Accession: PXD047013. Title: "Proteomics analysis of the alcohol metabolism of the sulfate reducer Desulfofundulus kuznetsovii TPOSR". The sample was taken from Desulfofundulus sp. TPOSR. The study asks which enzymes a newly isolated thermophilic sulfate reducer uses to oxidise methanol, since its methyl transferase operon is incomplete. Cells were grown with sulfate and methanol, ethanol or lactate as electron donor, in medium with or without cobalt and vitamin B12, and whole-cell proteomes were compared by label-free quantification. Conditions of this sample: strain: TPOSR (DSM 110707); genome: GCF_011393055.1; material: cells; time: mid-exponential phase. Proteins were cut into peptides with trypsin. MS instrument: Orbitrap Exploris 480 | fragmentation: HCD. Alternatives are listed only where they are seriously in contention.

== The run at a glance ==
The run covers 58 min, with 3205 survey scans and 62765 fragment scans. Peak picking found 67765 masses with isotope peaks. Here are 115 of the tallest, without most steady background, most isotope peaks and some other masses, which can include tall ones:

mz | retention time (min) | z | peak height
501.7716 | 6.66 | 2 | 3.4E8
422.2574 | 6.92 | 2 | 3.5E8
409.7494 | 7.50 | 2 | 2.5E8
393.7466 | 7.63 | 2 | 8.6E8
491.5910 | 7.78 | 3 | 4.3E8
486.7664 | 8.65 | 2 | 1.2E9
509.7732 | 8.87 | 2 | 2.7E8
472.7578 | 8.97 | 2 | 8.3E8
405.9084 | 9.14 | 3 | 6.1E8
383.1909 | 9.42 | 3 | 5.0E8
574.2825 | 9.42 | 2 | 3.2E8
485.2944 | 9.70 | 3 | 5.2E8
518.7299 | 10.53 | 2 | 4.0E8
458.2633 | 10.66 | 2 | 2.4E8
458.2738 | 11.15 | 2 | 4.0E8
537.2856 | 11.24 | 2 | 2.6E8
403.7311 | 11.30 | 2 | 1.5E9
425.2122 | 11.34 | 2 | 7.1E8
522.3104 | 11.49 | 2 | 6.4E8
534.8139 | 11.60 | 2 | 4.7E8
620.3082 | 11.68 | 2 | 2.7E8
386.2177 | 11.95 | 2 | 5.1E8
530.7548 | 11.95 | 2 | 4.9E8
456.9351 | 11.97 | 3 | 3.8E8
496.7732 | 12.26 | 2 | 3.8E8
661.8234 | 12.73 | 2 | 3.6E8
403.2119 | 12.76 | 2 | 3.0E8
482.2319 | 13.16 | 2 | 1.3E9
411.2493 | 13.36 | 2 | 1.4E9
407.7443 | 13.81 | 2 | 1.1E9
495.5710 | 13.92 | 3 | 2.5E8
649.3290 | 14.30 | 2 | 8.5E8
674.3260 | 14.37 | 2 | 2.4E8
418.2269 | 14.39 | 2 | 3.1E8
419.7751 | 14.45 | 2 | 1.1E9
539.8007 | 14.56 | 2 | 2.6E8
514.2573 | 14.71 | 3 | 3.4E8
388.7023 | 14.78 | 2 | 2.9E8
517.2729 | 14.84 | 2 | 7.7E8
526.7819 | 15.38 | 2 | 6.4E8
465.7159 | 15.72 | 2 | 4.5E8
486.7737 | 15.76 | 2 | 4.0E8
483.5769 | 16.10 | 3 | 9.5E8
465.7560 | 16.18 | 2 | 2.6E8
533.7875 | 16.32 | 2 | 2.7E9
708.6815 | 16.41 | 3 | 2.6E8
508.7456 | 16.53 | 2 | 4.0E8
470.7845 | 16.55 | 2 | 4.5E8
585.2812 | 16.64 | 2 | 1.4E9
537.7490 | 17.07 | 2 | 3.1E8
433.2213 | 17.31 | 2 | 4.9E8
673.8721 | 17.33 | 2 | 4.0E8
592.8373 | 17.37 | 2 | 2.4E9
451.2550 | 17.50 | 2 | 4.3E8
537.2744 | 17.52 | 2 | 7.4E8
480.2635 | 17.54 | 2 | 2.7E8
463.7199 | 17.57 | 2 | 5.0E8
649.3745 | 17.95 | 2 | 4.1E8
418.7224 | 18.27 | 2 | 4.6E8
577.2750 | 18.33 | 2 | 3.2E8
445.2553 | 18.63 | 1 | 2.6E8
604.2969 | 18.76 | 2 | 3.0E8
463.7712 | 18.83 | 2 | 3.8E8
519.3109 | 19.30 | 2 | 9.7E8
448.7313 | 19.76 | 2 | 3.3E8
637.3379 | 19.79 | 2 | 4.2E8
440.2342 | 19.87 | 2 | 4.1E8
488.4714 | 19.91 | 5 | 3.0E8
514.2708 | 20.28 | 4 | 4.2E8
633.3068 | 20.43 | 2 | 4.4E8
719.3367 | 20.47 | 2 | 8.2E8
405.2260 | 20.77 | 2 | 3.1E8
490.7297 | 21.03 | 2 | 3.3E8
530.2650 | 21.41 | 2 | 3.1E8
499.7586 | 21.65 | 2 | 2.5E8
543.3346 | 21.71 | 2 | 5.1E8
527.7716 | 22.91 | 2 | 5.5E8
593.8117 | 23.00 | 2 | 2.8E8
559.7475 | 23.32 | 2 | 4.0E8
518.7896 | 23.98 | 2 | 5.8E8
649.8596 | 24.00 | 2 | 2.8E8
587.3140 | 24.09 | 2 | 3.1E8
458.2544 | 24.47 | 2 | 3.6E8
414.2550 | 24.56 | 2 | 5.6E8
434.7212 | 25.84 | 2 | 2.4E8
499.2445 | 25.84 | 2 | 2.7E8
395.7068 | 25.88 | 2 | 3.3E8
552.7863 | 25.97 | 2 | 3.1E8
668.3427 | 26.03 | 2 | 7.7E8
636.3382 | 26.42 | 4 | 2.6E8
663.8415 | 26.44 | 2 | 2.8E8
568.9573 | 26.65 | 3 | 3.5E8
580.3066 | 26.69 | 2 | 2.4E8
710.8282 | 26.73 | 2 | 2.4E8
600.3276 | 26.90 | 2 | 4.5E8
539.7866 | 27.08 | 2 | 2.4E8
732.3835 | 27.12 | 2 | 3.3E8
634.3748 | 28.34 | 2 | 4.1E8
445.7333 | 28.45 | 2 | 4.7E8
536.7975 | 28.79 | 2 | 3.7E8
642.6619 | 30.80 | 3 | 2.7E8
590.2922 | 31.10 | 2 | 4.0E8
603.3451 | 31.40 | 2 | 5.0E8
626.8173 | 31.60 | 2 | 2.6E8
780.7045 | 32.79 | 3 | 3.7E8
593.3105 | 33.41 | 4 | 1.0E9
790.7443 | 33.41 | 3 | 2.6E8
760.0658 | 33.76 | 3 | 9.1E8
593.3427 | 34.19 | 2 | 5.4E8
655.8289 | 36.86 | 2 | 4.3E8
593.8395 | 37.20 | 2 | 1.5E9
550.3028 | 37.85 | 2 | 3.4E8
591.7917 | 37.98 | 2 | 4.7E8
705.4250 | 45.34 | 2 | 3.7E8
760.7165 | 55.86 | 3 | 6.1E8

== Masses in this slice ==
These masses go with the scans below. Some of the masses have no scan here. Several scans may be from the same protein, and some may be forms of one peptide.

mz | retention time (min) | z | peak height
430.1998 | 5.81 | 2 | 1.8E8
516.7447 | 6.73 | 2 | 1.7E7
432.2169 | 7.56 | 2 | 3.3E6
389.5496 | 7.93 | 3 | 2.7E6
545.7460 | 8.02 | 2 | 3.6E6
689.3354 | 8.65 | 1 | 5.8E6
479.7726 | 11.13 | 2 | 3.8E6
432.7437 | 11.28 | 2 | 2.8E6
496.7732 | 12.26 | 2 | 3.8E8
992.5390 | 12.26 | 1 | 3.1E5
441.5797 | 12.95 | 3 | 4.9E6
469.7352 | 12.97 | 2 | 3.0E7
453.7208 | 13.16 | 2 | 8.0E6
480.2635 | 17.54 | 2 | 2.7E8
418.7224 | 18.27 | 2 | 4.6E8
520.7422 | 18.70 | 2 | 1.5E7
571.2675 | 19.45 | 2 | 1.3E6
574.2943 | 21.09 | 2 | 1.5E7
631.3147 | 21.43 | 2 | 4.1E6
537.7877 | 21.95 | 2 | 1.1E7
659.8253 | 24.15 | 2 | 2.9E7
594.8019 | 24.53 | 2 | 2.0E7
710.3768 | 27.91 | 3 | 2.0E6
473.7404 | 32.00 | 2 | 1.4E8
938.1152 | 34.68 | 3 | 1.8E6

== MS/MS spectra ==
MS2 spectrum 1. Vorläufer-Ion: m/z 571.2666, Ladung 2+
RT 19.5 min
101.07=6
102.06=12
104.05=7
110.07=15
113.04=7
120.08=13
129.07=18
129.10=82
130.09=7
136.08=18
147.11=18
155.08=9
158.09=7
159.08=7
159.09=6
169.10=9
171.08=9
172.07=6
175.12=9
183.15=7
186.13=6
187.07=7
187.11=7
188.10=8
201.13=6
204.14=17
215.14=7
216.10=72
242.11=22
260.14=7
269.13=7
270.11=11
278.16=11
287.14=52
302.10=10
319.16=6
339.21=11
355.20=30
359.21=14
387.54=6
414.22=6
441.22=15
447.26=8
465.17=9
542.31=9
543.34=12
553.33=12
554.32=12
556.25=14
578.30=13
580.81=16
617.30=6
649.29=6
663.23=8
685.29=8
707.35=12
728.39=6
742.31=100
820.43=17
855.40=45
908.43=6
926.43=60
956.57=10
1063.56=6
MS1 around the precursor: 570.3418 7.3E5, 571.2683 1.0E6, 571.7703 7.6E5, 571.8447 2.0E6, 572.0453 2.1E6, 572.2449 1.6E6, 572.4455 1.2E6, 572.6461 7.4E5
Matched peaks: E immonium (102.06), M immonium (104.05), y1-18 (129.10), y1-17 (130.09), Y immonium (136.08), y1 (147.11), internal GE-28 (159.08), internal GE (187.07), a2 (188.10), b2 (216.10), y2-18 (260.14), b3-18 (269.13), b3-17 (270.11), y2 (278.16), b3 (287.14), internal GED (302.10), y3 (441.22), y4 (556.25), y5 (685.29), y6 (742.31), y7 (855.40), y8-18 (908.43), y8 (926.43)
Proposed peptides:
  TNALGEDYMK | 99%
Protein: Adenylylsulfate reductase subunit A (SAMN02745219_03058, A0A1M6L506, Desulfofundulus thermosubterraneus)

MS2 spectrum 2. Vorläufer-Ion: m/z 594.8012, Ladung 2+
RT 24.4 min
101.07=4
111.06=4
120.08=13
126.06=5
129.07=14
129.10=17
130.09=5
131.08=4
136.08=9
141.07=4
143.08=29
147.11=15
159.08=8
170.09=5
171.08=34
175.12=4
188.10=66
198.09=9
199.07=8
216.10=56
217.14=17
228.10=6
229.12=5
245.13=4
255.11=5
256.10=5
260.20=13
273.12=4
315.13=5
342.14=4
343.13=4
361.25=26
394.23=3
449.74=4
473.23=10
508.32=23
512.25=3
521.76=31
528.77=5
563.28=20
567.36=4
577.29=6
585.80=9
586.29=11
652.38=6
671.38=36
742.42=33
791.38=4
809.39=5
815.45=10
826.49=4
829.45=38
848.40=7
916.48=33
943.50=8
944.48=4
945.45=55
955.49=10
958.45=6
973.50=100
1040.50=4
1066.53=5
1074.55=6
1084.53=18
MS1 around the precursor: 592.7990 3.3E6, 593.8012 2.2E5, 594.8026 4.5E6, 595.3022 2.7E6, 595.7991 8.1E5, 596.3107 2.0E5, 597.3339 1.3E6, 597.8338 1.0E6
Matched peaks: F immonium (120.08), y1-18 (129.10), y1-17 (130.09), internal TG-28 (131.08), Y immonium (136.08), internal TG-18 (141.07), y1 (147.11), internal TG (159.08), a2 (188.10), b2-18 (198.09), b2-17 (199.07), b2 (216.10), b3-18 (255.11), b3-17 (256.10), y2 (260.20), b3 (273.12), b4-18 (342.14), b4-17 (343.13), y3 (361.25), y8-18^2+ (449.74), y4 (508.32), y10-18^2+ (528.77), prec-18^2+ (585.80), prec-17^2+ (586.29), y5 (671.38), y6 (742.42), y7 (829.45), y8 (916.48), y9-18 (955.49), y9 (973.50), y10 (1074.55)
Proposed peptides:
  NTGSSAYFTLK | 99%
Protein: Adenylylsulfate reductase subunit A (SAMN02745219_03058, A0A1M6L506, Desulfofundulus thermosubterraneus)

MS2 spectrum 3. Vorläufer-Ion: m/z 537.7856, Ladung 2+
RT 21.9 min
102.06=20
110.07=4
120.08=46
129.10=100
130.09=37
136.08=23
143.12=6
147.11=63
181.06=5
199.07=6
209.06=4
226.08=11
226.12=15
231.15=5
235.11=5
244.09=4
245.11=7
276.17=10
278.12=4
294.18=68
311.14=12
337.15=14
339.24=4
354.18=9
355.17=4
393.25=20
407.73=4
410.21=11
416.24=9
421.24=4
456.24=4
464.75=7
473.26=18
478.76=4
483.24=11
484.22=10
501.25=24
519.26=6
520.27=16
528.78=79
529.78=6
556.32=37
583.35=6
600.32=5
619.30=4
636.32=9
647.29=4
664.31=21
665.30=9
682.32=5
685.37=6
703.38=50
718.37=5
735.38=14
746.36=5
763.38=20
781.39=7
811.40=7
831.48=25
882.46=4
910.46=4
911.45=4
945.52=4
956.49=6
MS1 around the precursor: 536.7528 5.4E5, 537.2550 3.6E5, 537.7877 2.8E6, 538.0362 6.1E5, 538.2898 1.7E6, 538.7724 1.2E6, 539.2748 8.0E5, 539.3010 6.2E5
Matched peaks: a1 (102.06), F immonium (120.08), y1-18 (129.10), y1-17 (130.09), Y immonium (136.08), y1 (147.11), b2-18 (226.08), b2 (244.09), y2-18 (276.17), y2 (294.18), internal FY (311.14), b3-18 (354.18), y3 (393.25), y6-17^2+ (407.73), internal FYV (410.21), y6^2+ (416.24), y7-17^2+ (464.75), y7^2+ (473.26), b4-18 (501.25), b4 (519.26), prec-18^2+ (528.78), y4 (556.32), b5-18 (664.31), b5 (682.32), y5 (703.38), b6-18 (763.38), b6 (781.39), y6 (831.48), b7-18 (910.46), b7-18 M+1 (911.45), y7 (945.52)
Proposed peptides:
  ENKFYVFK | 99%
Protein: Adenylylsulfate reductase subunit A (SAMN02745219_03058, A0A1M6L506, Desulfofundulus thermosubterraneus)

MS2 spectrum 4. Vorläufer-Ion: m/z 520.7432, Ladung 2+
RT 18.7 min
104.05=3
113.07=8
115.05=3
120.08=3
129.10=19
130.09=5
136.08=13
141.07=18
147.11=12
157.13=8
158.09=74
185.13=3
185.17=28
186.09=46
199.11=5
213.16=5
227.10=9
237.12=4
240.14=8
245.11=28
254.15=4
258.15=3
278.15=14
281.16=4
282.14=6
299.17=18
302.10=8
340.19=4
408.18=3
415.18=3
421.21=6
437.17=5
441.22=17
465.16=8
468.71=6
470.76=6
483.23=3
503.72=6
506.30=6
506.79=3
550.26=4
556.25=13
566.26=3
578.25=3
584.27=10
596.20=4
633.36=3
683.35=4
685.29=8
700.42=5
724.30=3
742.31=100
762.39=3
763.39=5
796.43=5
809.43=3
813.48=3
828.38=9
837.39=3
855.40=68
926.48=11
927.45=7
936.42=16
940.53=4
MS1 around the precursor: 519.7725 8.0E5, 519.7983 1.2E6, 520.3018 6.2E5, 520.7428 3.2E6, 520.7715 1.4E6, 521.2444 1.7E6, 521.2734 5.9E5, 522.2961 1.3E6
Compared with scan 1, the neutral mass is about 101.05 Da lighter. Recurring here: that scan's y1, y2, y3, y4, y5, y6 and y7. Moved by the same mass: that scan's b3 to 186.09 (b2 here).
Matched peaks: M immonium (104.05), y1-18 (129.10), y1-17 (130.09), Y immonium (136.08), y1 (147.11), internal AL-28 (157.13), a2 (158.09), internal AL (185.13), b2 (186.09), y2 (278.15), b3-18 (281.16), b3-17 (282.14), b3 (299.17), internal GED (302.10), internal LGED (415.18), y3 (441.22), internal GEDY (465.16), y4 (556.25), y5 (685.29), y6-18 (724.30), y6 (742.31), y7-18 (837.39), y7 (855.40)
Proposed peptides:
  NALGEDYMK | 99%
Protein: Adenylylsulfate reductase subunit A (SAMN02745219_03058, A0A1M6L506, Desulfofundulus thermosubterraneus)

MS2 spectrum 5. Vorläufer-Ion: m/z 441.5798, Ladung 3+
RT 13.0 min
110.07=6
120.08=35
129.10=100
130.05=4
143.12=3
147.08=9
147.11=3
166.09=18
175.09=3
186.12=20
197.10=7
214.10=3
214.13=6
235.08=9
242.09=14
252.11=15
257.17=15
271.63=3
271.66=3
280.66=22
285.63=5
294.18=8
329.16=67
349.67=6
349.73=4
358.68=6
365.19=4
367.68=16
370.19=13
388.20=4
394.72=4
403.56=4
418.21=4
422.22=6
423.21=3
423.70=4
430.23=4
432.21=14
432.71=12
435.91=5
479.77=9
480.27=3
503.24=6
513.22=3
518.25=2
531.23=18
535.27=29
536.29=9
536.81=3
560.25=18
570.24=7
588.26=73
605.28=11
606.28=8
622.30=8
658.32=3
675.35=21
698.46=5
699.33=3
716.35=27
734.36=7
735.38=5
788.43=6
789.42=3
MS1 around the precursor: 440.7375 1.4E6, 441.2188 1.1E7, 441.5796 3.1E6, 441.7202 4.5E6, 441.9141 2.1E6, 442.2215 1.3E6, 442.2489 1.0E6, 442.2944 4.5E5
Matched peaks: H immonium (110.07), y1-18 (129.10), y1 (147.11), y2-18 (186.12), b2-17 (235.08), b2 (252.11), y5-18^2+ (271.66), y5^2+ (280.66), b3 (365.19), y7^2+ (394.72), y11^3+ (403.56), b4 (422.22), prec-17^3+ (435.91), y9^2+ (479.77), y6-17 (658.32), y6 (675.35), y7 (788.43)
Proposed peptides:
  NHLGLIDERAGK | 90%
Protein: Adenylylsulfate reductase subunit A (SAMN02745219_03058, A0A1M6L506, Desulfofundulus thermosubterraneus)

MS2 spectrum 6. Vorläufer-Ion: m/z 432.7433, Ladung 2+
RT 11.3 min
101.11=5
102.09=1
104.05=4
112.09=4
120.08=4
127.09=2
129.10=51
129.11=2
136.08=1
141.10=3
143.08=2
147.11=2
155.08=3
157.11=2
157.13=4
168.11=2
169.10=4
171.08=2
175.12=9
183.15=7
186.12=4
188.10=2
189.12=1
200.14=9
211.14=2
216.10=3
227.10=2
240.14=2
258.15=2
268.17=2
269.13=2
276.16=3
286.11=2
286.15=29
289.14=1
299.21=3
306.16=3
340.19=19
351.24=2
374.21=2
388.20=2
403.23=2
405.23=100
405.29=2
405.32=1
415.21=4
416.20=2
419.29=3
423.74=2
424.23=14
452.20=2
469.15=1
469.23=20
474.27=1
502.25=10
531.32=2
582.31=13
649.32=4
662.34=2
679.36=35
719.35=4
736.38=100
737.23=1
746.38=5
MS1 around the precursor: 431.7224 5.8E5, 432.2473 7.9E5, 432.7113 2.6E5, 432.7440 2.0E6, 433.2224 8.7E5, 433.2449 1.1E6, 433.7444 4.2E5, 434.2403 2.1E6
Matched peaks: a1 (101.11), M immonium (104.05), R-17 immonium (112.09), internal GP-28 (127.09), R immonium (129.11), Y immonium (136.08), internal GP (155.08), y1-18 (157.11), b2-18 (168.11), b2-17 (169.10), y1 (175.12), internal PI-28 (183.15), b2 (186.12), internal PI (211.14), internal GPI (268.17), y2-17 (289.14), y2 (306.16), y5^2+ (340.19), internal PIY (374.21), prec-18^2+ (423.74), prec-17^2+ (424.23), y3-17 (452.20), y3 (469.23), y4 (582.31), y5-17 (662.34), y5 (679.36), y6 (736.38)
Proposed peptides:
  KGPIYMR | 99%
Protein: Adenylylsulfate reductase subunit A (SAMN02745219_03058, A0A1M6L506, Desulfofundulus thermosubterraneus)

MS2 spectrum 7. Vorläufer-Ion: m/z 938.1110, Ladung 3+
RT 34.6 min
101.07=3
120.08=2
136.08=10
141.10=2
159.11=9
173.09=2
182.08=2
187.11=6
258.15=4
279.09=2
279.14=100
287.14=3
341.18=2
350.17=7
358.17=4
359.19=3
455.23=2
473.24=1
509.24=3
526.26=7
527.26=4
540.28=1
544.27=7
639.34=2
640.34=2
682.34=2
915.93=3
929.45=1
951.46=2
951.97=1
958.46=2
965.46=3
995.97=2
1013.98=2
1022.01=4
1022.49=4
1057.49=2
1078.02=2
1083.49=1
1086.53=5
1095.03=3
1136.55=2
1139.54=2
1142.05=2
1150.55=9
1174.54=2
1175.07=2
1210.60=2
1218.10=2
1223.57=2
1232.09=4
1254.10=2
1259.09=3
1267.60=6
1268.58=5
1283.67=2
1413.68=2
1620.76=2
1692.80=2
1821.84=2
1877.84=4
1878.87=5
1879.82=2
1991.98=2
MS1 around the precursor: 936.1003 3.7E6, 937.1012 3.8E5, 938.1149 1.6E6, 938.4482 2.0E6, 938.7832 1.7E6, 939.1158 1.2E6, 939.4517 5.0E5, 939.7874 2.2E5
Matched peaks: Q immonium (101.07), Y immonium (136.08), a2 (159.11), internal AT (173.09), y1 (182.08), b2 (187.11), b3 (258.15), y2 (279.14), internal ATN (287.14), b4-18 (341.18), y3 (350.17), internal ATNA (358.17), b4 (359.19), b5-18 (455.23), b5 (473.24), b6-18 (526.26), b6-17 (527.26), b6 (544.27), b7-18 (639.34), b7-17 (640.34), b17^2+ (915.93), b10 (958.46), b18^2+ (965.46), b19^2+ (1022.01), b20-17^2+ (1078.02), b20^2+ (1086.53), b21-17^2+ (1142.05), b21^2+ (1150.55), b22-17^2+ (1223.57), b22^2+ (1232.09), b23-17^2+ (1259.09), b23^2+ (1267.60)
Proposed peptides:
  SVATNALGEDYMKTHPDVLEQYAPY | 99%
Protein: Adenylylsulfate reductase subunit A (SAMN02745219_03058, A0A1M6L506, Desulfofundulus thermosubterraneus)

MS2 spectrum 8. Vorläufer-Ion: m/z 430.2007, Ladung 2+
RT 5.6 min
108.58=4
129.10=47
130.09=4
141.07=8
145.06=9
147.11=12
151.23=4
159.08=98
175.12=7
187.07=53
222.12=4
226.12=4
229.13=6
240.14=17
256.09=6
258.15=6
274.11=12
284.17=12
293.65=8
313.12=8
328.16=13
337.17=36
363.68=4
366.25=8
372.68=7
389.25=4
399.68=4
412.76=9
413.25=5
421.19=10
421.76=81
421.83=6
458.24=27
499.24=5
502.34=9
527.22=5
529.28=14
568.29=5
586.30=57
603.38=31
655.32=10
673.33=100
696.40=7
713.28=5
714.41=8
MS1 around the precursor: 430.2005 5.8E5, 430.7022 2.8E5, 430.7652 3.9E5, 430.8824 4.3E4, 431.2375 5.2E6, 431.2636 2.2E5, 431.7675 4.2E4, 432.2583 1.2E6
Matched peaks: y1-18 (129.10), y1-17 (130.09), internal SG (145.06), y1 (147.11), a2 (159.08), b2 (187.07), b3-18 (256.09), b3 (274.11), y2 (284.17), y6^2+ (293.65), b4-18 (313.12), y7-18^2+ (328.16), y7^2+ (337.17), y8-18^2+ (363.68), y8^2+ (372.68), prec-18^2+ (421.19), y4 (458.24), y5 (529.28), y6-18 (568.29), y6 (586.30), y7-18 (655.32), y7 (673.33), b8 (713.28)
Proposed peptides:
  DASGASSHK | 99%
Protein: Adenylylsulfate reductase subunit A (SAMN02745219_03058, A0A1M6L506, Desulfofundulus thermosubterraneus)

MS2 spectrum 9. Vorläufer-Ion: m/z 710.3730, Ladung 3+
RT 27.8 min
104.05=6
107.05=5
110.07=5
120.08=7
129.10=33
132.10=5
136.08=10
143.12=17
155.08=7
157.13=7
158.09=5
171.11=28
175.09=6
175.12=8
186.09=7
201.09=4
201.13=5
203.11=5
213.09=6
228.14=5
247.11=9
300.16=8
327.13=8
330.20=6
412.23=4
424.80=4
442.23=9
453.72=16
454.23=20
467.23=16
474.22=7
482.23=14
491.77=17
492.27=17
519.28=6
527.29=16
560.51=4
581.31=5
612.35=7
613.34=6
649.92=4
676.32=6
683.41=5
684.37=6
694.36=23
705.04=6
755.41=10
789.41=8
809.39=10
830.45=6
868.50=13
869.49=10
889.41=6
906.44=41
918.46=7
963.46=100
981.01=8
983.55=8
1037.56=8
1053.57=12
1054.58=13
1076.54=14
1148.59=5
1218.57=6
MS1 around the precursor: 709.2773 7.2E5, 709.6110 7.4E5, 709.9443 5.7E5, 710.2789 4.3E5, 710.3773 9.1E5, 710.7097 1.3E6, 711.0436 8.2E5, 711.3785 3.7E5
Matched peaks: Y immonium (136.08), a2 (143.12), internal GP (155.08), y1-17 (158.09), b2 (171.11), y1 (175.12), internal NA (186.09), internal AE (201.09), internal PD (213.09), internal LN (228.14), b3 (300.16), internal PDN (327.13), b5 (442.23), y7^2+ (453.72), y3 (467.23), y8^2+ (482.23), b10^2+ (491.77), b10^2+ M+1 (492.27), b11^2+ (527.29), b13^2+ (612.35), b7 (684.37), y5 (694.36), b8 (755.41), y6 (809.39), b9 (868.50), y7-17 (889.41), y7 (906.44), y8 (963.46), b11 (1053.57), b11 M+1 (1054.58), y9 (1076.54)
Proposed peptides:
  VAEAAKNALNALGPDNIYER | 99%
Protein: Adenylylsulfate reductase subunit A (SAMN02745219_03058, A0A1M6L506, Desulfofundulus thermosubterraneus)

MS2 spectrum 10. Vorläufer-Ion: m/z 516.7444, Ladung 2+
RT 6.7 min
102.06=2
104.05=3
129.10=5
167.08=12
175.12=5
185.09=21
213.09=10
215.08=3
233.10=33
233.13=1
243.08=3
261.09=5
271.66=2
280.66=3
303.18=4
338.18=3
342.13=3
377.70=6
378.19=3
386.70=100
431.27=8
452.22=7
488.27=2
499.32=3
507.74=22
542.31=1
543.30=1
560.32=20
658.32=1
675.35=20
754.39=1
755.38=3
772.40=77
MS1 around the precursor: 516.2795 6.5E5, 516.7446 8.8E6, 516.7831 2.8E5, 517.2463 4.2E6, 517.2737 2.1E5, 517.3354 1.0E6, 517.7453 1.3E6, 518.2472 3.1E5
Matched peaks: a1 (102.06), M immonium (104.05), y1 (175.12), internal PD-28 (185.09), internal PD (213.09), a2 (233.10), b2-18 (243.08), b2 (261.09), y4-18^2+ (271.66), y4^2+ (280.66), y2 (303.18), y5^2+ (338.18), internal PDE (342.13), y6-18^2+ (377.70), y6-17^2+ (378.19), y6^2+ (386.70), y3 (431.27), y7^2+ (452.22), prec-18^2+ (507.74), y4-18 (542.31), y4 (560.32), y5-17 (658.32), y5 (675.35), y6-18 (754.39), y6-17 (755.38), y6 (772.40)
Proposed peptides:
  EMPDEKQR | 99%
Protein: Adenylylsulfate reductase subunit A (SAMN02745219_03058, A0A1M6L506, Desulfofundulus thermosubterraneus)

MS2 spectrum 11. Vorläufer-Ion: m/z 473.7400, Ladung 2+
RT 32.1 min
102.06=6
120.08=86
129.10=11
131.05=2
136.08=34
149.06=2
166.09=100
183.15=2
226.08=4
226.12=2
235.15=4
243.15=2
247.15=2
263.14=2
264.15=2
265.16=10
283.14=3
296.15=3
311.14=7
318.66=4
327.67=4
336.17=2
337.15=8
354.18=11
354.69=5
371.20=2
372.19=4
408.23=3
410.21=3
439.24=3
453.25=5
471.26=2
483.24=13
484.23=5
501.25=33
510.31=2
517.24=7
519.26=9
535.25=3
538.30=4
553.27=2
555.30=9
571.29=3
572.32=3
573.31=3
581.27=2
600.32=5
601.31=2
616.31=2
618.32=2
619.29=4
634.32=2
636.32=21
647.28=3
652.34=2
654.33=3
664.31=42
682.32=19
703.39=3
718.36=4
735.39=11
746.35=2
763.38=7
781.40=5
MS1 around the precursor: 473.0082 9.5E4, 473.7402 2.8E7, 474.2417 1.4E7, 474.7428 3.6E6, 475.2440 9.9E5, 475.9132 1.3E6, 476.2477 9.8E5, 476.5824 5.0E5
Relative to scan 3, the neutral mass is about 128.09 Da lighter. Recurring here: that scan's b4, b5 and b6. Shifted by that mass: scan 3's y2 to 166.09 (y1 here), y3 to 265.16 (y2 here), y6 to 703.39 (y5 here).
Matched peaks: a1 (102.06), F immonium (120.08), Y immonium (136.08), y1 (166.09), b2-18 (226.08), internal YV-28 (235.15), internal NK (243.15), y2-18 (247.15), internal YV (263.14), y2 (265.16), internal FY-28 (283.14), internal FY (311.14), b3-18 (354.18), b3 (372.19), b4-18 (501.25), b4 (519.26), internal KFYV (538.30), a5 (654.33), b5-18 (664.31), b5 (682.32), y5 (703.39), b6-18 (763.38), b6 (781.40)
Proposed peptides:
  ENKFYVF | 98%
Protein: Adenylylsulfate reductase subunit A (SAMN02745219_03058, A0A1M6L506, Desulfofundulus thermosubterraneus)

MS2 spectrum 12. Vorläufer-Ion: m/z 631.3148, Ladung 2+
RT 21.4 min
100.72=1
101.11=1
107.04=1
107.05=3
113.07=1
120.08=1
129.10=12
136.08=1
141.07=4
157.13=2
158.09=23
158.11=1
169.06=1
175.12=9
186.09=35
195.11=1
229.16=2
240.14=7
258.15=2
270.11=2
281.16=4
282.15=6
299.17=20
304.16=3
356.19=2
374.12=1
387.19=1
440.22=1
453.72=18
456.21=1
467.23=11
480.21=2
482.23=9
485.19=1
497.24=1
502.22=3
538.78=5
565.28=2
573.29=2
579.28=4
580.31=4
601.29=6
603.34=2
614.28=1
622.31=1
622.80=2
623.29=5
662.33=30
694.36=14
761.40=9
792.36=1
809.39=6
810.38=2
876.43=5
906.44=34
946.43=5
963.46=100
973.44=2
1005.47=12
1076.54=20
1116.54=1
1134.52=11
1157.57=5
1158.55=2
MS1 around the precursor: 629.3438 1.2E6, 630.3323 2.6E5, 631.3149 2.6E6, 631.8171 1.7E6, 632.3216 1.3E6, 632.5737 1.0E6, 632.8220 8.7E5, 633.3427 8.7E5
Against scan 9, this peptide measures about 867.48 Da lighter. Recurring here: scan 9's y3, y5, y6, y7, y7^2+, y8, y8^2+ and y9. Moved by the same mass: that scan's b11 to 186.09 (b2 here).
Matched peaks: Y immonium (136.08), a2 (158.09), b2-17 (169.06), y1 (175.12), b2 (186.09), internal GPD (270.11), b3-18 (281.16), b3-17 (282.15), b3 (299.17), y2 (304.16), b4 (356.19), internal PDNI (440.22), y7^2+ (453.72), y3 (467.23), y8^2+ (482.23), y9^2+ (538.78), y4 (580.31), prec-18^2+ (622.31), prec-17^2+ (622.80), y5 (694.36), y6-17 (792.36), y6 (809.39), y7 (906.44), y8-17 (946.43), y8 (963.46), y9 (1076.54)
Proposed peptides:
  NALGPDNIYER | 99%
Protein: Adenylylsulfate reductase subunit A (SAMN02745219_03058, A0A1M6L506, Desulfofundulus thermosubterraneus)

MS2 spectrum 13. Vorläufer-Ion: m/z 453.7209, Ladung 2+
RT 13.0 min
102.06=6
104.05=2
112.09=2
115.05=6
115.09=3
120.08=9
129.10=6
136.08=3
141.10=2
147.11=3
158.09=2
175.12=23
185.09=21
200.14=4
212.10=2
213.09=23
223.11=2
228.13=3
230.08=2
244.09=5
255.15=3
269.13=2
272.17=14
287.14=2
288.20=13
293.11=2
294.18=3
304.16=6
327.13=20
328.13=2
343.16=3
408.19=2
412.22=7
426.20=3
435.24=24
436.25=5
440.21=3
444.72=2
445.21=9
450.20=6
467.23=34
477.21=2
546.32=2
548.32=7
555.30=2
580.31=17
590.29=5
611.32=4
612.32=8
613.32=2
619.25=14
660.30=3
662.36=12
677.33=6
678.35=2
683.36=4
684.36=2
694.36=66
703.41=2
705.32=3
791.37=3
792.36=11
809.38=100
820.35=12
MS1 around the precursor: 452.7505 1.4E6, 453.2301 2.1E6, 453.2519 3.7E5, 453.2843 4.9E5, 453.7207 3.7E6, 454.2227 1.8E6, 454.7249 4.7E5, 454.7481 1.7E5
Against scan 12, the neutral mass is about 355.19 Da lighter. The peaks in common include that scan's y1, y2, y3, y4, y5 and y6.
Matched peaks: E immonium (102.06), R-17 immonium (112.09), Y immonium (136.08), y1-17 (158.09), y1 (175.12), a2 (185.09), internal NI-28 (200.14), b2 (213.09), internal NI (228.13), internal DN (230.08), y2-17 (287.14), internal YE (293.11), y2 (304.16), b3 (327.13), internal DNI (343.16), a4 (412.22), b4 (440.21), prec-18^2+ (444.72), prec-17^2+ (445.21), y3-17 (450.20), y3 (467.23), y4 (580.31), y5-17 (677.33), y5 (694.36), y6-18 (791.37), y6-17 (792.36), y6 (809.38)
Proposed peptides:
  PDNIYER | 99%
Protein: Adenylylsulfate reductase subunit A (SAMN02745219_03058, A0A1M6L506, Desulfofundulus thermosubterraneus)

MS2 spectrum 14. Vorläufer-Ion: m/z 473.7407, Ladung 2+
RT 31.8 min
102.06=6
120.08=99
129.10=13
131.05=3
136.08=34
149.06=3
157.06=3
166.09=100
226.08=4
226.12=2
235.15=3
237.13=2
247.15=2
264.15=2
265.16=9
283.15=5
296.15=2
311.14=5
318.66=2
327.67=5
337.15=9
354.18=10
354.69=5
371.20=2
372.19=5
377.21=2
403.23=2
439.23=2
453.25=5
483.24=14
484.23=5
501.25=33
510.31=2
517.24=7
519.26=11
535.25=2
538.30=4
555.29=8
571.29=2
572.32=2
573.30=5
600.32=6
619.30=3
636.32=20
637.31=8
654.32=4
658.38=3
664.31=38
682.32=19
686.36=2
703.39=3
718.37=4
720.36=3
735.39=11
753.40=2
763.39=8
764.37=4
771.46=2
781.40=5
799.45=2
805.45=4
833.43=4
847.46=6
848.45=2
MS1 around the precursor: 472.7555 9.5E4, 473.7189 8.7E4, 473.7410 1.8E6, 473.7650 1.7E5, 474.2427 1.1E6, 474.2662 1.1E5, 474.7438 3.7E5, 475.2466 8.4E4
The same precursor as scan 11 and at about the same time. Recurring here: scan 11's b3, b4, b5, b6, y1, y2 and y5.
Matched peaks: a1 (102.06), F immonium (120.08), Y immonium (136.08), y1 (166.09), b2-18 (226.08), y2-18 (247.15), y2 (265.16), internal FY-28 (283.15), internal FY (311.14), b3-18 (354.18), b3 (372.19), internal KFY (439.23), b4-18 (501.25), b4 (519.26), internal KFYV (538.30), a5 (654.32), b5-18 (664.31), b5 (682.32), y5-17 (686.36), y5 (703.39), b6-18 (763.39), b6-17 (764.37), b6 (781.40)
Proposed peptides:
  ENKFYVF | 98%
Protein: Adenylylsulfate reductase subunit A (SAMN02745219_03058, A0A1M6L506, Desulfofundulus thermosubterraneus)

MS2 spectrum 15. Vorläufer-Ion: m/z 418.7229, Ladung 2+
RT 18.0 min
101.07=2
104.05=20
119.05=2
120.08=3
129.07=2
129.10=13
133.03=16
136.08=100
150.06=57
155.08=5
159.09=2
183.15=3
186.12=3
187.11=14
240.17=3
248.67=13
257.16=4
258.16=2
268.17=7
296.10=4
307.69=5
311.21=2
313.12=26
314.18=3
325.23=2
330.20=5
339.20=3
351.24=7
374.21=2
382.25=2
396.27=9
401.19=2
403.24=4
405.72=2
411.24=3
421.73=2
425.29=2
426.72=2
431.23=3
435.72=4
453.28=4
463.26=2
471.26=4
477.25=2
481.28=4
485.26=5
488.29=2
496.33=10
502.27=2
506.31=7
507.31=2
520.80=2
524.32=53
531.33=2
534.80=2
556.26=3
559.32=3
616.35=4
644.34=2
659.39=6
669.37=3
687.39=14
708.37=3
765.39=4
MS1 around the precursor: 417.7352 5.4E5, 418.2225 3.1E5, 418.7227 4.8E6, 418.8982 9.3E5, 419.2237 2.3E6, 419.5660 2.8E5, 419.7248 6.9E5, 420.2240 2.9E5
Matched peaks: a2 (101.07), M immonium (104.05), b2 (129.07), Y immonium (136.08), y1 (150.06), internal GP (155.08), internal GK (186.12), b3 (257.16), internal GPI (268.17), y2 (313.12), b4 (314.18), internal PIY (374.21), b5 (411.24), internal GPIY (431.23), a6 (496.33), b6-18 (506.31), b6 (524.32), a7 (659.39), b7-18 (669.37), b7 (687.39), y6 (708.37)
Proposed peptides:
  AGKGPIYM | 99%
Protein: Adenylylsulfate reductase subunit A (SAMN02745219_03058, A0A1M6L506, Desulfofundulus thermosubterraneus)

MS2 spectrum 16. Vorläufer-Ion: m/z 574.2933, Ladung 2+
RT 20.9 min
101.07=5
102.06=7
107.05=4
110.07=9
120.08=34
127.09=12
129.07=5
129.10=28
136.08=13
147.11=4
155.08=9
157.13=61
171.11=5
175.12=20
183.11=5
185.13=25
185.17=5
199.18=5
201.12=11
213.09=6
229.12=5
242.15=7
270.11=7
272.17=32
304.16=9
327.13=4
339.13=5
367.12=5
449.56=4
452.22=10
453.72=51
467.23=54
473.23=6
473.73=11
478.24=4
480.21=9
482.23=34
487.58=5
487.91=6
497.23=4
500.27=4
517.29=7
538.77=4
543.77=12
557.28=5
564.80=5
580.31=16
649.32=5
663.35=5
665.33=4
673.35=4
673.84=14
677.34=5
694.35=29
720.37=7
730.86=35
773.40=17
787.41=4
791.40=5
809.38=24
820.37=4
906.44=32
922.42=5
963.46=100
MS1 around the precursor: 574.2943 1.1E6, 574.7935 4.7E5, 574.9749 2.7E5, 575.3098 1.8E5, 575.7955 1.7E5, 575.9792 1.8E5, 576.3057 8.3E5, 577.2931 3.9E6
Against scan 12, this peptide measures about 114.04 Da lighter. The peaks in common include that scan's y4, y5, y6, y7, y7^2+, y8, y8^2+ and y9^2+. Moved by the same mass: that scan's b3 to 185.13 (b2 here), b4 to 242.15 (b3 here).
Matched peaks: E immonium (102.06), internal GP-28 (127.09), Y immonium (136.08), internal GP (155.08), a2 (157.13), internal LG (171.11), y1 (175.12), b2 (185.13), internal PD (213.09), b3 (242.15), internal GPD (270.11), y2 (304.16), internal PDN (327.13), y7^2+ (453.72), y3 (467.23), y8-18^2+ (473.23), y8^2+ (482.23), y9^2+ (538.77), y4 (580.31), b7-18 (663.35), y5 (694.35), y6 (809.38), y7 (906.44), y8 (963.46)
Proposed peptides:
  ALGPDNIYER | 99%
Protein: Adenylylsulfate reductase subunit A (SAMN02745219_03058, A0A1M6L506, Desulfofundulus thermosubterraneus)

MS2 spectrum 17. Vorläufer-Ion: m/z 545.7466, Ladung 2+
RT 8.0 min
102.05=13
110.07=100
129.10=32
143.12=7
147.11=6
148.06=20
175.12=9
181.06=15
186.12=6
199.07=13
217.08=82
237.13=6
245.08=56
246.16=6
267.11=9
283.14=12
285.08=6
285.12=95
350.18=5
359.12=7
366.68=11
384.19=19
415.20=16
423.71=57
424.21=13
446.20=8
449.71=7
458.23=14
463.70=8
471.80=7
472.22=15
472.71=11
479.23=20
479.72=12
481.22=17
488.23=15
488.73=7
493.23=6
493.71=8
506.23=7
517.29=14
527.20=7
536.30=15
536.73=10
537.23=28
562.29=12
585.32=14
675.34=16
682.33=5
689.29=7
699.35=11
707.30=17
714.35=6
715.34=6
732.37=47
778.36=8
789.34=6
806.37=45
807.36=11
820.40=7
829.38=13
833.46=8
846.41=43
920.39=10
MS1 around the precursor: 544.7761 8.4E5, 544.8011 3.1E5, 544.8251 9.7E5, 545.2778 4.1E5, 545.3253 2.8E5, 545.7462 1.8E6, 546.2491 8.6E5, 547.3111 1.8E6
Matched peaks: E immonium (102.05), H immonium (110.07), y1 (148.06), internal GK (186.12), a2 (217.08), internal VH (237.13), b2 (245.08), y2-18 (267.11), y2 (285.12), b3 (359.12), y6^2+ (366.68), y3 (384.19), y7-17^2+ (415.20), y7^2+ (423.71), b8-17^2+ (463.70), b8^2+ (472.22), y8-18^2+ (479.23), y8-17^2+ (479.72), y8^2+ (488.23), prec-17^2+ (537.23), y5 (675.34), b6-18 (689.29), b6 (707.30), y6-17 (715.34), y6 (732.37), b7-17 (789.34), b7 (806.37), y7-17 (829.38), y7 (846.41)
Proposed peptides:
  DENGKYVHE | 99%
Protein: Adenylylsulfate reductase subunit A (SAMN02745219_03058, A0A1M6L506, Desulfofundulus thermosubterraneus)

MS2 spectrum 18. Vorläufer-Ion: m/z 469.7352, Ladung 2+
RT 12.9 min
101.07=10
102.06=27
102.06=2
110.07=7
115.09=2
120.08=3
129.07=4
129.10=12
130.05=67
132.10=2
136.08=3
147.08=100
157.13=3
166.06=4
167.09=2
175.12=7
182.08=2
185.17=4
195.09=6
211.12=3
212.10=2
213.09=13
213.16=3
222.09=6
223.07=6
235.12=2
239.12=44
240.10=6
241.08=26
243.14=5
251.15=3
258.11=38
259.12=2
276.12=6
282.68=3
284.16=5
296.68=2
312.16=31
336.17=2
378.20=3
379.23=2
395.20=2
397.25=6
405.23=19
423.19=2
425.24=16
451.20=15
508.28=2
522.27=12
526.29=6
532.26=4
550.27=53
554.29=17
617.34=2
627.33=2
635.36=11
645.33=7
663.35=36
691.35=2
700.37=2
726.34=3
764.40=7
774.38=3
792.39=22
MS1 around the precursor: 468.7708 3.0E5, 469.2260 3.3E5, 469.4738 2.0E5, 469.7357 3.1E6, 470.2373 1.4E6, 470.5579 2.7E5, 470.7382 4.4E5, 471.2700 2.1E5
Matched peaks: Q immonium (101.07), E immonium (102.06), H immonium (110.07), y1-18 (129.07), y1-17 (130.05), y1 (147.08), internal VL-28 (185.17), a2 (211.12), internal PD (213.09), internal VL (213.16), internal HP (235.12), b2 (239.12), internal LE (243.14), y2-18 (258.11), y2 (276.12), internal PDV (312.16), b3 (336.17), internal PDVL (425.24), b4 (451.20), a5 (522.27), b5-18 (532.26), b5 (550.27), internal PDVLE (554.29), a6 (635.36), b6-18 (645.33), b6 (663.35), a7 (764.40), b7-18 (774.38), b7 (792.39)
Proposed peptides:
  THPDVLEQ | 99%
Protein: Adenylylsulfate reductase subunit A (SAMN02745219_03058, A0A1M6L506, Desulfofundulus thermosubterraneus)

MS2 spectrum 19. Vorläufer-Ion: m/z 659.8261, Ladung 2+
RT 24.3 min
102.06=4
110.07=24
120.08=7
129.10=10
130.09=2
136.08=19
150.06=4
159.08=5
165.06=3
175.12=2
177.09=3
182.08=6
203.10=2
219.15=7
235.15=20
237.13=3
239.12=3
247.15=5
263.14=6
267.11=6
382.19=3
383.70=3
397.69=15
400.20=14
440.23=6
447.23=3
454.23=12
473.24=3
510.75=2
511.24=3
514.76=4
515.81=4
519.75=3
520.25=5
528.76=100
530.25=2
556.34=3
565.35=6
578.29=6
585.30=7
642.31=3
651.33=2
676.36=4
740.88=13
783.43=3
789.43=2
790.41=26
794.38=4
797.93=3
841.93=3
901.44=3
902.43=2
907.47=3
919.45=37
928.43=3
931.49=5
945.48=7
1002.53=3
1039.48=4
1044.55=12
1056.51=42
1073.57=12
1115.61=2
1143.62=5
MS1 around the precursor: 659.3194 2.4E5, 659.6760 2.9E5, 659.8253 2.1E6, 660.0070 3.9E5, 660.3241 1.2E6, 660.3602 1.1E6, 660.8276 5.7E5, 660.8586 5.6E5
Matched peaks: E immonium (102.06), H immonium (110.07), Y immonium (136.08), y1 (150.06), a2 (235.15), internal VH (237.13), internal HE-28 (239.12), b2 (263.14), internal HE (267.11), b3-18 (382.19), b3 (400.20), b8-18^2+ (519.75), b8-17^2+ (520.25), b8^2+ (528.76), y9^2+ (578.29), b9^2+ (585.30), y6 (790.41), y7-18 (901.44), y7-17 (902.43), y7 (919.45), b8-17 (1039.48), b8 (1056.51)
Proposed peptides:
  YVHEGRWQIM | 99%
Protein: Adenylylsulfate reductase subunit A (SAMN02745219_03058, A0A1M6L506, Desulfofundulus thermosubterraneus)

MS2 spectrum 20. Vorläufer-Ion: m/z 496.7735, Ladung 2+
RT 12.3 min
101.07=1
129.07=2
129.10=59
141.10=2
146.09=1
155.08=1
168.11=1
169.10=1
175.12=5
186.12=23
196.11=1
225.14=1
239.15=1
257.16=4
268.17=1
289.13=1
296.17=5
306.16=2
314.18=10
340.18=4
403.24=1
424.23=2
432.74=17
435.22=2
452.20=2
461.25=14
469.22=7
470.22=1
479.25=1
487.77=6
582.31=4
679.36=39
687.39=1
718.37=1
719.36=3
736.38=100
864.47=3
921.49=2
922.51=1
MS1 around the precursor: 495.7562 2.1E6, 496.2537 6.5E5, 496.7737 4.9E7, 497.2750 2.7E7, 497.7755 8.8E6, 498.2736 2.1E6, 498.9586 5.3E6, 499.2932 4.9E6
Relative to scan 6, the neutral mass is about 128.06 Da heavier. The peaks in common include scan 6's y1, y2, y3, y4, y5, y5^2+ and y6. Shifted by that mass: scan 6's b2 to 314.18 (b4 here).
Matched peaks: a2 (101.07), b2 (129.07), internal GP (155.08), y1 (175.12), internal GK (186.12), b3-18 (239.15), b3 (257.16), internal GPI (268.17), y2-17 (289.13), b4-18 (296.17), y2 (306.16), b4 (314.18), y5^2+ (340.18), y7-17^2+ (424.23), y7^2+ (432.74), y3-17 (452.20), y8^2+ (461.25), y3 (469.22), prec-18^2+ (487.77), y4 (582.31), y5 (679.36), b7 (687.39), y6-17 (719.36), y6 (736.38), y7 (864.47), y8 (921.49)
Proposed peptides:
  AGKGPIYMR | 99%
Protein: Adenylylsulfate reductase subunit A (SAMN02745219_03058, A0A1M6L506, Desulfofundulus thermosubterraneus)

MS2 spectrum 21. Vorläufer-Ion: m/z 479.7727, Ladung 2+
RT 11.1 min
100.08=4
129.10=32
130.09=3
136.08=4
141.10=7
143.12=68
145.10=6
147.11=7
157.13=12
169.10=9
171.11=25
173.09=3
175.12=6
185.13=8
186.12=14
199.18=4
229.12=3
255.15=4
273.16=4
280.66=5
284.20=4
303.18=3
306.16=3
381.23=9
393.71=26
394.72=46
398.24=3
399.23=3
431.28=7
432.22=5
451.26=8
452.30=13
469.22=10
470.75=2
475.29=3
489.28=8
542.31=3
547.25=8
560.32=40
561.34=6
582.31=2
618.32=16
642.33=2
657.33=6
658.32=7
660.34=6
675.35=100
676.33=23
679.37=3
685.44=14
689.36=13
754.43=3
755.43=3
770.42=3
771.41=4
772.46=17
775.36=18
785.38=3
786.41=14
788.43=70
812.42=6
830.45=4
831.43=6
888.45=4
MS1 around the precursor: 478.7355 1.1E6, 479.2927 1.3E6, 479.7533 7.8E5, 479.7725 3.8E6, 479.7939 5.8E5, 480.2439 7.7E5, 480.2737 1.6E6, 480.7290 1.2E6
Compared with scan 5, the neutral mass is about 364.19 Da lighter. Recurring here: scan 5's y1, y5^2+, y6, y7 and y7^2+.
Matched peaks: y1-18 (129.10), y1-17 (130.09), a2 (143.12), y1 (147.11), b2 (171.11), y2-18 (186.12), internal ID (229.12), y5^2+ (280.66), b3 (284.20), y7^2+ (394.72), b4 (399.23), y4 (431.28), y8^2+ (451.26), y5-18 (542.31), y5 (560.32), y6-18 (657.33), y6-17 (658.32), y6 (675.35), y7-18 (770.42), y7 (788.43), b8 (812.42)
Proposed peptides:
  GLIDERAGK | 99%
Protein: Adenylylsulfate reductase subunit A (SAMN02745219_03058, A0A1M6L506, Desulfofundulus thermosubterraneus)

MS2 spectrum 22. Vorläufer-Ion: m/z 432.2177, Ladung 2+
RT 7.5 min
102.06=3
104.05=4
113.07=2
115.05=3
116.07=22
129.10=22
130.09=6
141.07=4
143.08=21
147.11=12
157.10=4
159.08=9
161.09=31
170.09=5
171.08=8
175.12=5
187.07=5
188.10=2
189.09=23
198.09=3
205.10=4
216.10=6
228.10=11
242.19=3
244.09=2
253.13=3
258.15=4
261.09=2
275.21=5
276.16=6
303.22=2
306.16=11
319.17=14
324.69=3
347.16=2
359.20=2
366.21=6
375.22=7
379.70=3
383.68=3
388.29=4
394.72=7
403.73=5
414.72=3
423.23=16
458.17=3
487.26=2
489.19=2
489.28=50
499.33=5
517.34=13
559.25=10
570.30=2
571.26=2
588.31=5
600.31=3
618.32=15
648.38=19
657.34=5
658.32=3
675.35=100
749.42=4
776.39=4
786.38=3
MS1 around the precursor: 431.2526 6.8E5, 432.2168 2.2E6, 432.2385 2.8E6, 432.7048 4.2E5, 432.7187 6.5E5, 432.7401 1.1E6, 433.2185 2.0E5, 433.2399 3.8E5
Matched peaks: E immonium (102.06), internal TG-18 (141.07), internal TG (159.08), a2 (161.09), b2-18 (171.08), internal GE (187.07), b2 (189.09), b3-18 (228.10), internal GEG (244.09), y3 (319.17), b8^2+ (379.70), y5 (489.28), y6-18 (600.31), y6 (618.32), y7-18 (657.34), y7-17 (658.32), y7 (675.35), y8 (776.39)
Proposed peptides:
  STGEGLGRS | 99%
Protein: Adenylylsulfate reductase subunit A (SAMN02745219_03058, A0A1M6L506, Desulfofundulus thermosubterraneus)

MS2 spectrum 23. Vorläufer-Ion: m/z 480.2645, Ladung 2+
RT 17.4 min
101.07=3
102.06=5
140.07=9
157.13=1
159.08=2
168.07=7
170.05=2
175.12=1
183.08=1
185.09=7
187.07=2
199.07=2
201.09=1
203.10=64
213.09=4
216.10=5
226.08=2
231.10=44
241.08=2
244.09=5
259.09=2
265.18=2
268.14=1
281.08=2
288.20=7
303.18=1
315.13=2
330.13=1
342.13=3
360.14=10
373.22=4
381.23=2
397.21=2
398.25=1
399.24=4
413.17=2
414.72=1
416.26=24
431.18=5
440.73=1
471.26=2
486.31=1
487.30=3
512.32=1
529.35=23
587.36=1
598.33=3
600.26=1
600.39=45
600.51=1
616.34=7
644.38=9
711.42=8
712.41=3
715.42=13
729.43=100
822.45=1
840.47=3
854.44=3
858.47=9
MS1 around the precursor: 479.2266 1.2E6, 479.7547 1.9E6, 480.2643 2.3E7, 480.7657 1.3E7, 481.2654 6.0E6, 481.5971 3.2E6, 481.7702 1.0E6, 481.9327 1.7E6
Matched peaks: Q immonium (101.07), E immonium (102.06), internal EA-18 (183.08), internal EA (201.09), a2 (203.10), b2-18 (213.09), b2 (231.10), internal EE-18 (241.08), internal EE (259.09), y4^2+ (265.18), y2 (288.20), internal EEA (330.13), b3-18 (342.13), b3 (360.14), y3-18 (398.25), y3-17 (399.24), b4-18 (413.17), b7^2+ (414.72), y3 (416.26), b4 (431.18), prec-18^2+ (471.26), y4-17 (512.32), y4 (529.35), y5 (600.39), y6-18 (711.42), y6 (729.43), y7-18 (840.47), y7 (858.47)
Proposed peptides:
  TEEAIQRL | 99%
Protein: Adenylylsulfate reductase subunit A (SAMN02745219_03058, A0A1M6L506, Desulfofundulus thermosubterraneus)

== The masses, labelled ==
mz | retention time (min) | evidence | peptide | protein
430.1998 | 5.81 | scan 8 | DASGASSHK | Adenylylsulfate reductase subunit A (A0A1M6L506)
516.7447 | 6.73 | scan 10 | EMPDEKQR | Adenylylsulfate reductase subunit A (A0A1M6L506)
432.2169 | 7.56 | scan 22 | STGEGLGRS | Adenylylsulfate reductase subunit A (A0A1M6L506)
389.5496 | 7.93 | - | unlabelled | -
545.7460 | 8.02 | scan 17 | DENGKYVHE | Adenylylsulfate reductase subunit A (A0A1M6L506)
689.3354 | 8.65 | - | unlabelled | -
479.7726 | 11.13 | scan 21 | GLIDERAGK | Adenylylsulfate reductase subunit A (A0A1M6L506)
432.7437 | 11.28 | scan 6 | KGPIYMR | Adenylylsulfate reductase subunit A (A0A1M6L506)
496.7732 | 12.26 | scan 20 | AGKGPIYMR | Adenylylsulfate reductase subunit A (A0A1M6L506)
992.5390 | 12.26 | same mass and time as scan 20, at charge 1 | AGKGPIYMR | Adenylylsulfate reductase subunit A (A0A1M6L506)
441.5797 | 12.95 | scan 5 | NHLGLIDERAGK | Adenylylsulfate reductase subunit A (A0A1M6L506)
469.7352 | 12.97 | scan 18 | THPDVLEQ | Adenylylsulfate reductase subunit A (A0A1M6L506)
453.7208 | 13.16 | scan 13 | PDNIYER | Adenylylsulfate reductase subunit A (A0A1M6L506)
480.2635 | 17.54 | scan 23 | TEEAIQRL | Adenylylsulfate reductase subunit A (A0A1M6L506)
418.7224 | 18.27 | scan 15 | AGKGPIYM | Adenylylsulfate reductase subunit A (A0A1M6L506)
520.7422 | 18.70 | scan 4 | NALGEDYMK | Adenylylsulfate reductase subunit A (A0A1M6L506)
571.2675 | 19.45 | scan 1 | TNALGEDYMK | Adenylylsulfate reductase subunit A (A0A1M6L506)
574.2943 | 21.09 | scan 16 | ALGPDNIYER | Adenylylsulfate reductase subunit A (A0A1M6L506)
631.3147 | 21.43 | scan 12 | NALGPDNIYER | Adenylylsulfate reductase subunit A (A0A1M6L506)
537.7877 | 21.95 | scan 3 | ENKFYVFK | Adenylylsulfate reductase subunit A (A0A1M6L506)
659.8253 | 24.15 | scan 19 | YVHEGRWQIM | Adenylylsulfate reductase subunit A (A0A1M6L506)
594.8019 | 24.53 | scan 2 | NTGSSAYFTLK | Adenylylsulfate reductase subunit A (A0A1M6L506)
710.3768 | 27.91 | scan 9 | VAEAAKNALNALGPDNIYER | Adenylylsulfate reductase subunit A (A0A1M6L506)
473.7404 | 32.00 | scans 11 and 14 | ENKFYVF | Adenylylsulfate reductase subunit A (A0A1M6L506)
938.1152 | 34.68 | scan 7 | SVATNALGEDYMKTHPDVLEQYAPY | Adenylylsulfate reductase subunit A (A0A1M6L506)

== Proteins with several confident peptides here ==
- Scans 1, 2, 3, 4, 5, 6, 7, 8, 9, 10, 11, 12, 13, 14, 15, 16, 17, 18, 19, 20, 21, 22 and 23: 22 peptides of Adenylylsulfate reductase subunit A (SAMN02745219_03058, A0A1M6L506, Desulfofundulus thermosubterraneus). These scans cover residues 118-132, 142-161, 184-191, 210-218, 224-234, 267-291, 303-328, 331-338 and 426-434 of its 627 residues.